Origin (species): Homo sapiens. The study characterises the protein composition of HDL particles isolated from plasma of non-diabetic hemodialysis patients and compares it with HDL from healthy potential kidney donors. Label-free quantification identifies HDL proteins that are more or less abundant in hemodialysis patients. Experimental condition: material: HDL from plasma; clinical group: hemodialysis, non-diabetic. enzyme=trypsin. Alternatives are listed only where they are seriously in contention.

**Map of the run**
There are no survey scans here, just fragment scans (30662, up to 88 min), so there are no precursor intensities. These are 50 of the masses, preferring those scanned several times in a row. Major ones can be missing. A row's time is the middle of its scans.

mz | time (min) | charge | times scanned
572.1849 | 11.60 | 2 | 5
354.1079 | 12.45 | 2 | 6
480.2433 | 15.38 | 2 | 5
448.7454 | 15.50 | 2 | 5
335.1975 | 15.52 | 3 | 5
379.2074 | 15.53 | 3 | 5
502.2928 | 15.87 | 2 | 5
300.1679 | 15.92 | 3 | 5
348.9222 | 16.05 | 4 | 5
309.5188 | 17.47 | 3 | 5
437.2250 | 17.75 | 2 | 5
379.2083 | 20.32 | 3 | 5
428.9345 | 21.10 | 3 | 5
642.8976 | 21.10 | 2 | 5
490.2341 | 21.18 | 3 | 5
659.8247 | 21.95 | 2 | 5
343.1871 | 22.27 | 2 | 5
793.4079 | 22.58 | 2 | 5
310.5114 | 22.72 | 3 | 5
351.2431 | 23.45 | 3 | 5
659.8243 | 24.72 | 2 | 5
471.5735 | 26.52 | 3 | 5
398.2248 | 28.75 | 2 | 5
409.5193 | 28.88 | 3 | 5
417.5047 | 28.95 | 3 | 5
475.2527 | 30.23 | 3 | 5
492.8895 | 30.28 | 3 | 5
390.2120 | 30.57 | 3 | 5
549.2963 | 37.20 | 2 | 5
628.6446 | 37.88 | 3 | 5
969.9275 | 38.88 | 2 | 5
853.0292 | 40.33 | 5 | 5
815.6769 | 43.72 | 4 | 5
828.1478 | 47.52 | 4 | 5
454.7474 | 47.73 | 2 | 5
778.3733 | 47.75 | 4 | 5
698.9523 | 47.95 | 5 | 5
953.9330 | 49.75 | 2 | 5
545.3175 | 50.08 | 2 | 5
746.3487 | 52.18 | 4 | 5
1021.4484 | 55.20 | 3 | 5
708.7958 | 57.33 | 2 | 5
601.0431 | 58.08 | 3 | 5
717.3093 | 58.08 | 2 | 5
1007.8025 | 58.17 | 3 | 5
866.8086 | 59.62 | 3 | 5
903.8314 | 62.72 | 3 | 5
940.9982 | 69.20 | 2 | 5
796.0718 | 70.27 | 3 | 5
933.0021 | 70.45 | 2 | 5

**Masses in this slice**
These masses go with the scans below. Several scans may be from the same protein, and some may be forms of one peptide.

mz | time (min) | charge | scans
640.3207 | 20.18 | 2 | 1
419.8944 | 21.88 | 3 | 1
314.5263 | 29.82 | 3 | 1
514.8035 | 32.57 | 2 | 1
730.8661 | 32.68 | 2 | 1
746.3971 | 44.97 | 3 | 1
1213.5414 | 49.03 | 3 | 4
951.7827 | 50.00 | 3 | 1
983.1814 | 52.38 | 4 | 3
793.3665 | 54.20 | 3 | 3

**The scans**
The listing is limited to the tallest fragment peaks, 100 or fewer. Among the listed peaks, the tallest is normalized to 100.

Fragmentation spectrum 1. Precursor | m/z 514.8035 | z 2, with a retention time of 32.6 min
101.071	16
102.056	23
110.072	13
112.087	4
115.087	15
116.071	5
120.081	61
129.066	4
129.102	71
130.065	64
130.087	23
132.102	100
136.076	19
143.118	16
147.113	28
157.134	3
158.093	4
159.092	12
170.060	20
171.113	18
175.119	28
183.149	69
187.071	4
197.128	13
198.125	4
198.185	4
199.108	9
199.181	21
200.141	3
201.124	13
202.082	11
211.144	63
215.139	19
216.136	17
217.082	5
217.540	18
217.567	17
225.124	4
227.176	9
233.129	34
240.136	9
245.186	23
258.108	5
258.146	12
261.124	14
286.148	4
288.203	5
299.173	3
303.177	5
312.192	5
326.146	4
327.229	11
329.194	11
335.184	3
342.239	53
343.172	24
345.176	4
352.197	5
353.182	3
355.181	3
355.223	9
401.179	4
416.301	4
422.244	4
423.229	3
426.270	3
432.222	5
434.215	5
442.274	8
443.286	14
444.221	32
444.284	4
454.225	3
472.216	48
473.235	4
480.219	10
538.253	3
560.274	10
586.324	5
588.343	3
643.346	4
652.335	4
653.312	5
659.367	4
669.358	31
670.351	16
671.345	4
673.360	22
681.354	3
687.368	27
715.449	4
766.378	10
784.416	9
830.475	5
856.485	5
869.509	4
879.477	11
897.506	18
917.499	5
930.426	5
Peak assignments: 132.102: y1, 342.239: y3, 669.358: b6-H2O, 687.368: b6, 245.186: y2, 102.056: E immonium, 897.506: b8, 216.136: b2, 101.071: Q immonium, 443.286: y4, 227.176: y2-H2O, 199.108: b2-NH3, 784.416: b7, 312.192: int. LTP, 586.324: b5, 345.176: b3, 473.235: b4, 869.509: a8, 198.125: b2-H2O, 335.184: b6-H2O++
Candidate peptides:
  SKEQLTPLI (confidence 99%)
Source protein: Apolipoprotein A-II (APOA2, P02652)

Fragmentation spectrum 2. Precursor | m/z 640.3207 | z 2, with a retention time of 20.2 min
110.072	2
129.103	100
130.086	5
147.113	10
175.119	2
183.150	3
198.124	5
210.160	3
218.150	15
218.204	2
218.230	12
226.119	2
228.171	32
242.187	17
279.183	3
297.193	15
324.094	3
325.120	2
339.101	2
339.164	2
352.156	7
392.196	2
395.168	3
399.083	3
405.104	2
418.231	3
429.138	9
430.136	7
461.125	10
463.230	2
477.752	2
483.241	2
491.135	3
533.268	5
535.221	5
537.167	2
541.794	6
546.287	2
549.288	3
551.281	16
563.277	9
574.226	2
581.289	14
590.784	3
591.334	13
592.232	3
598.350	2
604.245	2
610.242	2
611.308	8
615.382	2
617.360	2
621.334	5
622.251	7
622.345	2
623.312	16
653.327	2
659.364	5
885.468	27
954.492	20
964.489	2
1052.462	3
Peak assignments: 129.103: y1-H2O, 228.171: b2, 885.468: y8, 954.492: y9-H3PO4, 297.193: b3-H3PO4, 218.150: y2, 591.334: p-H3PO4++, 147.113: y1, 541.794: y10-H3PO4++, 659.364: y6, 130.086: y1-NH3, 210.160: b2-H2O, 395.168: b3, 590.784: y10++, 1052.462: y9, 418.231: y4, 546.287: y5, 604.245: b5-NH3, 477.752: y9-H3PO4++
Candidate peptides:
  VKS[+79.9663]PELQAEAK (confidence 99%)
Source protein: Apolipoprotein A-II (APOA2, P02652)

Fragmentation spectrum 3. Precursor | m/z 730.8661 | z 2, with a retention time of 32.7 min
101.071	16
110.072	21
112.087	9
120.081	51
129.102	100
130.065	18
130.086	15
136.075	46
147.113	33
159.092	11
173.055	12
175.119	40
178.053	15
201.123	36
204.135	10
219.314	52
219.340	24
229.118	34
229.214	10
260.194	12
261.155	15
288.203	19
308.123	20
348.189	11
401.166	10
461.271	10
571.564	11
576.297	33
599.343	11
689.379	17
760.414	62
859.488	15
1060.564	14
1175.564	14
Peak assignments: 129.102: y1-H2O, 760.414: y7, 576.297: y5, 147.113: y1, 689.379: y6, 130.086: y1-NH3, 859.488: y8, 261.155: y2, 1060.564: y10, 173.055: b2, 348.189: y3, 461.271: y4, 401.166: b4
Candidate peptides:
  GDIDSNVAIDLSNK (confidence 99%)
Source protein: Platelet-activating factor acetylhydrolase (PLA2G7, Q13093)

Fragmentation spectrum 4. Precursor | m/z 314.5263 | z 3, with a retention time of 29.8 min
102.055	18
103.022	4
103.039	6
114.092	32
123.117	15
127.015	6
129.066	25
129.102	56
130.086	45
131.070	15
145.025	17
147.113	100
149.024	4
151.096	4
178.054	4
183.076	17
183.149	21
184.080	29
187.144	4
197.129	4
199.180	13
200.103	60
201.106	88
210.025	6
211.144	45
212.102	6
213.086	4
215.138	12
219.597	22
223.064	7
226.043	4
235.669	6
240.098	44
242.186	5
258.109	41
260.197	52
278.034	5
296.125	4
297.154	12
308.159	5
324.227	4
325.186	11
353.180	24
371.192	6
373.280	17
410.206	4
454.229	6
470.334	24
Peak assignments: 147.113: y1, 129.102: y1-H2O, 260.197: y2, 130.086: y1-NH3, 211.144: int. PL, 240.098: b2-H2O, 258.109: b2, 353.180: b3-H2O, 470.334: y4, 183.149: int. PL-CO, 102.055: a1, 373.280: y3, 215.138: int. LT, 235.669: y4++, 371.192: b3, 454.229: b4-H2O, 242.186: y2-H2O, 197.129: int. LT-H2O, 187.144: y3++, 324.227: int. PLI
Candidate peptides:
  EQLTPLIK (confidence 99%)
Source protein: Apolipoprotein A-II (APOA2, P02652)

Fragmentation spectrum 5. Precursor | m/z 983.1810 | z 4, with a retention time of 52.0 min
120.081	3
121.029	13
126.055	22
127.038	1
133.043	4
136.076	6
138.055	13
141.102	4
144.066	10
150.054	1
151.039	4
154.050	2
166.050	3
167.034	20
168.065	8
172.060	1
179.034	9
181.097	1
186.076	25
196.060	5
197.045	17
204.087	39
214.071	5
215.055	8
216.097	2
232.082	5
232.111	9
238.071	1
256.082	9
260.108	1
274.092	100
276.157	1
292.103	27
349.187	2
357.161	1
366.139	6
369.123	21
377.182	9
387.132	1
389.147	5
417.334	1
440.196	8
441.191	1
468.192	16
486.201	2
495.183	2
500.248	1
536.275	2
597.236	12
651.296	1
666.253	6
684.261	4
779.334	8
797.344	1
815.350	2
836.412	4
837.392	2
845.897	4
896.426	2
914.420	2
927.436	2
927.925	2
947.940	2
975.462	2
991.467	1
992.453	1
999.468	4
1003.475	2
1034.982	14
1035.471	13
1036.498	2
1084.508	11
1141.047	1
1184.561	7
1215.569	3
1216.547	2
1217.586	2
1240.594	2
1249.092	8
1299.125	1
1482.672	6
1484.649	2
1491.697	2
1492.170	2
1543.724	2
Peak assignments: 274.092: oxonium NeuAc-H2O, 204.087: oxonium HexNAc, 292.103: oxonium NeuAc, 186.076: oxonium HexNAc-H2O, 369.123: b3-H2O, 468.192: b4-H2O, 1034.982: y17++, 138.055: oxonium HexNAc fragment, 597.236: b5-H2O, 1084.508: y18++, 144.066: oxonium HexNAc fragment, 377.182: int. FQT, 168.065: oxonium HexNAc-2H2O, 1249.092: y21++, 1184.561: y20++, 366.139: oxonium HexHexNAc, 136.076: Y immonium, 389.147: int. C[+57.0215]VE, 999.468: y8, 845.897: y14++, 836.412: y7, 133.043: C(cam) immonium, 684.261: b6-H2O, 1215.569: y10, 120.081: F immonium, 486.201: b4, 927.436: y15++, 914.420: b8, 1491.697: Y0++, 536.275: y4, 216.097: int. SQ, 815.350: b7, 1240.594: y21-NH3++, 837.392: y14-NH3++, 1543.724: y13, 896.426: b8-H2O, 349.187: int. YGK, 797.344: b7-H2O, 276.157: y2, 1141.047: y19++, 991.467: y16++, 387.132: b3, 500.248: y8++, 651.296: y5
Candidate peptides:
  EPC[+57.0215]VESLVSQYFQTVTDYGKDLM[+15.9949]EK + O-linked sugar of composition HexNAc1Hex1NeuAc2 (+947.323 Da) (site open) (confidence 90%)
Source protein: Apolipoprotein A-II (APOA2, P02652)

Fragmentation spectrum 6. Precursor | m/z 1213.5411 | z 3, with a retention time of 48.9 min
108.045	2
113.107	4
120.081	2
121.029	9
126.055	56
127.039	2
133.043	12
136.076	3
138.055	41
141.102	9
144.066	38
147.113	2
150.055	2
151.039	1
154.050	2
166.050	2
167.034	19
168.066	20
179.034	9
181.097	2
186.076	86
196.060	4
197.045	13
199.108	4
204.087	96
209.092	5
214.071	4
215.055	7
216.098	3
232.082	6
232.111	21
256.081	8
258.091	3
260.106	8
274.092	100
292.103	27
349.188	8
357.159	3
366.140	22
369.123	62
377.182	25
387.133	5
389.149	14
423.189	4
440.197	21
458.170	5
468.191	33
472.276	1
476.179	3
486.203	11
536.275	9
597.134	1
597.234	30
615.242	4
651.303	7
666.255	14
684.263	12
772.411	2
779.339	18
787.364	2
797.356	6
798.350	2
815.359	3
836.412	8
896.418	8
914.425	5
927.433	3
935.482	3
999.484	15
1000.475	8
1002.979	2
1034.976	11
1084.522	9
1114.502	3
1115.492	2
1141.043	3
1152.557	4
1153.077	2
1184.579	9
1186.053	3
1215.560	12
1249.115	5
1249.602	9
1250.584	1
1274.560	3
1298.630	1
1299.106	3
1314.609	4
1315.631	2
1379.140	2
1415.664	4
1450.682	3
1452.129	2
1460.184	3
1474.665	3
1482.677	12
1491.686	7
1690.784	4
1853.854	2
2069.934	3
Peak assignments: 274.092: oxonium NeuAc-H2O, 204.087: oxonium HexNAc, 186.076: oxonium HexNAc-H2O, 369.123: b3-H2O, 138.055: oxonium HexNAc fragment, 144.066: oxonium HexNAc fragment, 468.191: b4-H2O, 597.234: b5-H2O, 292.103: oxonium NeuAc, 377.182: int. FQT, 366.140: oxonium HexHexNAc, 232.111: int. C[+57.0215]V-CO, 168.066: oxonium HexNAc-2H2O, 999.484: y8, 389.149: int. C[+57.0215]VE, 133.043: C(cam) immonium, 1215.560: y10, 684.263: b6-H2O, 1034.976: y17++, 486.203: b4, 1084.522: y18++, 1184.579: y20++, 536.275: y4, 836.412: y7, 349.188: int. YGK, 896.418: b8-H2O, 260.106: int. C[+57.0215]V, 651.303: y5, 1491.686: Y0++, 797.356: b7-H2O, 1249.115: y21++, 387.133: b3, 914.425: b8, 209.092: b2-H2O, 1415.664: y12, 423.189: y3, 1690.784: y14, 199.108: a2, 1314.609: y11, 615.242: b5, 1114.502: y9, 1141.043: y19++, 357.159: int. PC[+57.0215]V, 935.482: y8-CH4SO, 1274.560: b11-H2O, 476.179: int. C[+57.0215]VES, 216.098: int. SQ, 815.359: b7, 258.091: int. PC[+57.0215], 136.076: Y immonium, 927.433: y15++, 1853.854: y15, 147.113: y1, 120.081: F immonium, 787.364: a7, 1002.979: y17-CH4SO++, 1298.630: y22++, 472.276: y4-CH4SO
Candidate peptides:
  EPC[+57.0215]VESLVSQYFQTVTDYGKDLM[+15.9949]EK + O-linked sugar of composition HexNAc1Hex1NeuAc1 (+656.228 Da) (site open) (confidence 90%)
Source protein: Apolipoprotein A-II (APOA2, P02652)

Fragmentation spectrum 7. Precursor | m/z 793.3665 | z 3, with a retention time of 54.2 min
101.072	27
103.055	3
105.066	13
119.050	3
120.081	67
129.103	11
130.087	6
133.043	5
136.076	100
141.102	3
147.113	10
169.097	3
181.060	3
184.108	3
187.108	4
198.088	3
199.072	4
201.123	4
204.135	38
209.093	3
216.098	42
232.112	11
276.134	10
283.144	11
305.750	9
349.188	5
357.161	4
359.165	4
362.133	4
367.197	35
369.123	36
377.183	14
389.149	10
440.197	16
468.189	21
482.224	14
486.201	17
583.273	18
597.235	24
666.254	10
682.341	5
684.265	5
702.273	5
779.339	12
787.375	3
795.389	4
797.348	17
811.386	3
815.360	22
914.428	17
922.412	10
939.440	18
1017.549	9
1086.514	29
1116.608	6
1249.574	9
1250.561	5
Peak assignments: 136.076: Y immonium, 120.081: F immonium, 216.098: int. SQ, 204.135: y2, 369.123: b3-H2O, 367.197: y3, 1086.514: y9, 101.072: Q immonium, 597.235: b5-H2O, 815.360: b7, 468.189: b4-H2O, 583.273: y5, 939.440: y8, 486.201: b4, 797.348: b7-H2O, 914.428: b8, 482.224: y4, 129.103: y1-H2O, 276.134: int. FQ, 389.149: int. C[+57.0215]VE, 922.412: y8-NH3, 147.113: y1, 1249.574: y10, 130.087: y1-NH3, 684.265: b6-H2O, 349.188: y3-H2O, 133.043: C(cam) immonium, 702.273: b6, 682.341: y6, 187.108: y2-NH3, 357.161: int. PC[+57.0215]V, 201.123: int. SL, 209.093: b2-H2O, 811.386: y7, 198.088: int. SQ-H2O
Candidate peptides:
  EPC[+57.0215]VESLVSQYFQT[+27.9949]VTDYGK (confidence 90%)
Source protein: Apolipoprotein A-II (APOA2, P02652)

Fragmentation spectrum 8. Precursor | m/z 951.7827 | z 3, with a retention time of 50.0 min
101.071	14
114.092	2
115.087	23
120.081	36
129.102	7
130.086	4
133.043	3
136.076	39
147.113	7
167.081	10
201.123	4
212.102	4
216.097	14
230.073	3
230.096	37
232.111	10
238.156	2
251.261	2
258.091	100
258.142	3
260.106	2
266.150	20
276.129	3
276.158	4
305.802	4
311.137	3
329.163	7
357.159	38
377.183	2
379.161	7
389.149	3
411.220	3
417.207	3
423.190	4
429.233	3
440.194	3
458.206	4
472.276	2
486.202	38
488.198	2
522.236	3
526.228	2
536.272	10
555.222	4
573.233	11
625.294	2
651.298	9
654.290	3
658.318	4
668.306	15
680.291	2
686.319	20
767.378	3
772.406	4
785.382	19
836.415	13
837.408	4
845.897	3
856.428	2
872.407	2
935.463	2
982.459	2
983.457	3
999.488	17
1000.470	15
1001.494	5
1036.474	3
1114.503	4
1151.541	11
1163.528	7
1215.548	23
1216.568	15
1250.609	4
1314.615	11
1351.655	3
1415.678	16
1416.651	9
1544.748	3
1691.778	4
Peak assignments: 258.091: b2, 136.076: Y immonium, 486.202: b4, 357.159: b3, 230.096: a2, 120.081: F immonium, 1215.548: y10, 686.319: b6, 785.382: b7, 999.488: y8, 1415.678: y12, 1000.470: b9, 668.306: b6-H2O, 216.097: int. SQ, 101.071: Q immonium, 836.415: y7, 1314.615: y11, 573.233: b5, 232.111: int. C[+57.0215]V-CO, 536.272: y4, 651.298: y5, 329.163: a3, 129.102: y1-H2O, 379.161: int. SQY, 1163.528: b10, 147.113: y1, 423.190: y3, 201.123: int. SL, 458.206: a4, 130.086: y1-NH3, 1114.503: y9, 658.318: a6, 276.158: y2, 555.222: b5-H2O, 212.102: y3++, 133.043: C(cam) immonium, 258.142: y2-H2O, 845.897: y14++, 389.149: int. C[+57.0215]VE, 311.137: int. YF, 429.233: int. VESL, 983.457: b9-NH3, 767.378: b7-H2O, 260.106: int. C[+57.0215]V, 982.459: b9-H2O, 872.407: b8, 526.228: int. SQYF, 377.183: int. FQT, 472.276: y4-CH4SO
Candidate peptides:
  PC[+57.0215]VESLVSQYFQTVTDYGKDLM[+15.9949]EK (confidence 99%)
Source protein: Apolipoprotein A-II (APOA2, P02652)

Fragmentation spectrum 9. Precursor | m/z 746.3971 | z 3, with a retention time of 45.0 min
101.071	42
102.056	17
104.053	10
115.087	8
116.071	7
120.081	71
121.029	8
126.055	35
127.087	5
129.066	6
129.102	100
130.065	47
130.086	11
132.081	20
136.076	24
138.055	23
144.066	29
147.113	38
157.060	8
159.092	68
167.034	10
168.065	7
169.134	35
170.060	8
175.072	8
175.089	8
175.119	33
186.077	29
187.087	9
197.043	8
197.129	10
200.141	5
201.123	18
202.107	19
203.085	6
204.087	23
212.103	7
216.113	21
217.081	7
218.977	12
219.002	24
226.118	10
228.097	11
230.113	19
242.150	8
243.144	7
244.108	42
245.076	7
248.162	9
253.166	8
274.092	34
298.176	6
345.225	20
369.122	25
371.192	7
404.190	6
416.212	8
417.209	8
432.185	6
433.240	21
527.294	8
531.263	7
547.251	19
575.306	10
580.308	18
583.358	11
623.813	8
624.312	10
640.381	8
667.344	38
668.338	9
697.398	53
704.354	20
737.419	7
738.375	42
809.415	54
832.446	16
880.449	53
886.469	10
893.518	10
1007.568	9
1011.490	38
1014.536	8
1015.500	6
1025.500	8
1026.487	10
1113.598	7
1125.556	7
Peak assignments: 129.102: y1-H2O, 120.081: F immonium, 159.092: W immonium, 809.415: y8, 880.449: y9, 101.071: Q immonium, 738.375: y7, 1011.490: y10, 667.344: y6, 147.113: y1, 433.240: y4, 230.113: int. AAS, 580.308: y5, 228.097: b3-H2O, 130.086: y1-NH3, 104.053: M immonium, 886.469: b8, 248.162: y2, 1014.536: b9, 157.060: b2-H2O, 416.212: y4-NH3, 175.072: b2, 531.263: b5, 1113.598: b10, 212.103: int. AAS-H2O, 116.071: y2-NH3++, 432.185: b4, 404.190: a4
Candidate peptides:
  SSAWVNKIQVLMAAASFGQTK (confidence 99%)
Source protein: Platelet-activating factor acetylhydrolase (PLA2G7, Q13093)

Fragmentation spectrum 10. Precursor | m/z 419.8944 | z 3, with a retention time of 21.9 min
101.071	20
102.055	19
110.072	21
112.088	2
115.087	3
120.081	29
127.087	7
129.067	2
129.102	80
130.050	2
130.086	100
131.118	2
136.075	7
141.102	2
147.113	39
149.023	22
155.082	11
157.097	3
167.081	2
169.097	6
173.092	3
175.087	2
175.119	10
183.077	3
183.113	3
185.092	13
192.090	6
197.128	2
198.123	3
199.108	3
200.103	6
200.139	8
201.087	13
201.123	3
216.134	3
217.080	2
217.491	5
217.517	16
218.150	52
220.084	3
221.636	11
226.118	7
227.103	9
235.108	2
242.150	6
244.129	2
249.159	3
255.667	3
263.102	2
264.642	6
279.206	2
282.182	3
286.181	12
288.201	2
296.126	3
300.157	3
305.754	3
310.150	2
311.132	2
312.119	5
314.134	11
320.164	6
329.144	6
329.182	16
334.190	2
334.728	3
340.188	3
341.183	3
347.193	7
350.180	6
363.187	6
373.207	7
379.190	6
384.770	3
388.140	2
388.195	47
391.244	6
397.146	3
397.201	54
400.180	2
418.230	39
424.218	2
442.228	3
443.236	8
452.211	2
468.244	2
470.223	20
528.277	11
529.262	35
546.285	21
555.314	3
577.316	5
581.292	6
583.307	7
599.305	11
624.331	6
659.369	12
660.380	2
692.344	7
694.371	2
Against scan 2, the neutral mass is about 21.97 Da lighter. The peaks in common include that scan's y1, y2, y4, y5 and y6. Moved by the same mass: scan 2's b3 to 373.207.
Peak assignments: 130.086: y1-NH3, 129.102: y1-H2O, 218.150: y2, 147.113: y1, 418.230: y4, 529.262: y5-NH3, 546.285: y5, 101.071: Q immonium, 102.055: E immonium, 329.182: y3-H2O, 286.181: b2, 659.369: y6, 314.134: int. SPE, 528.277: y5-H2O, 599.305: b5, 200.139: y2-H2O, 443.236: y8++, 373.207: b3, 347.193: y3, 264.642: y5-H2O++, 329.144: int. QAE, 581.292: b5-H2O, 340.188: int. PEL, 201.123: y2-NH3, 300.157: b5++, 296.126: int. SPE-H2O, 442.228: int. ELQA, 400.180: int. QAEA, 694.371: b6-H2O, 468.244: int. PELQ
Candidate peptides:
  VK[+58.0055]SPELQAEAK (confidence 70%)
Source protein: Apolipoprotein A-II (APOA2, P02652), if the peptide is right

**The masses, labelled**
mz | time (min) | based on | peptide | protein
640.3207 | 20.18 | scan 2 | VKS[+79.9663]PELQAEAK | APOA2
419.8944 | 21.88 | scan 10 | VK[+58.0055]SPELQAEAK (uncertain) | APOA2, if the peptide is right
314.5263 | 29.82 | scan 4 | EQLTPLIK | APOA2
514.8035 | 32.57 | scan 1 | SKEQLTPLI | APOA2
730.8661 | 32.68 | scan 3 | GDIDSNVAIDLSNK | PLA2G7
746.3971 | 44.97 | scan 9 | SSAWVNKIQVLMAAASFGQTK | PLA2G7
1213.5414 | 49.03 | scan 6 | EPC[+57.0215]VESLVSQYFQTVTDYGKDLM[+15.9949]EK with O-linked sugar of composition HexNAc1Hex1NeuAc1 (+656.228 Da); the site is not settled | APOA2
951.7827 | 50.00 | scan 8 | PC[+57.0215]VESLVSQYFQTVTDYGKDLM[+15.9949]EK | APOA2
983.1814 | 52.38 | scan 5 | EPC[+57.0215]VESLVSQYFQTVTDYGKDLM[+15.9949]EK, carrying O-linked sugar of composition HexNAc1Hex1NeuAc2 (+947.323 Da) at an undetermined site | APOA2
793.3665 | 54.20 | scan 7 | EPC[+57.0215]VESLVSQYFQT[+27.9949]VTDYGK | APOA2

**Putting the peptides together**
- Scans 1, 2, 4, 5, 6, 7 and 8: 6 peptides of Apolipoprotein A-II (APOA2, P02652). These scans cover residues 27-62 and 68-77 of its 100 residues. Scan 10 may belong here too.
- Scans 3 and 9: 2 peptides of Platelet-activating factor acetylhydrolase (PLA2G7, Q13093). These scans cover residues 35-55 and 373-386 of its 441 residues.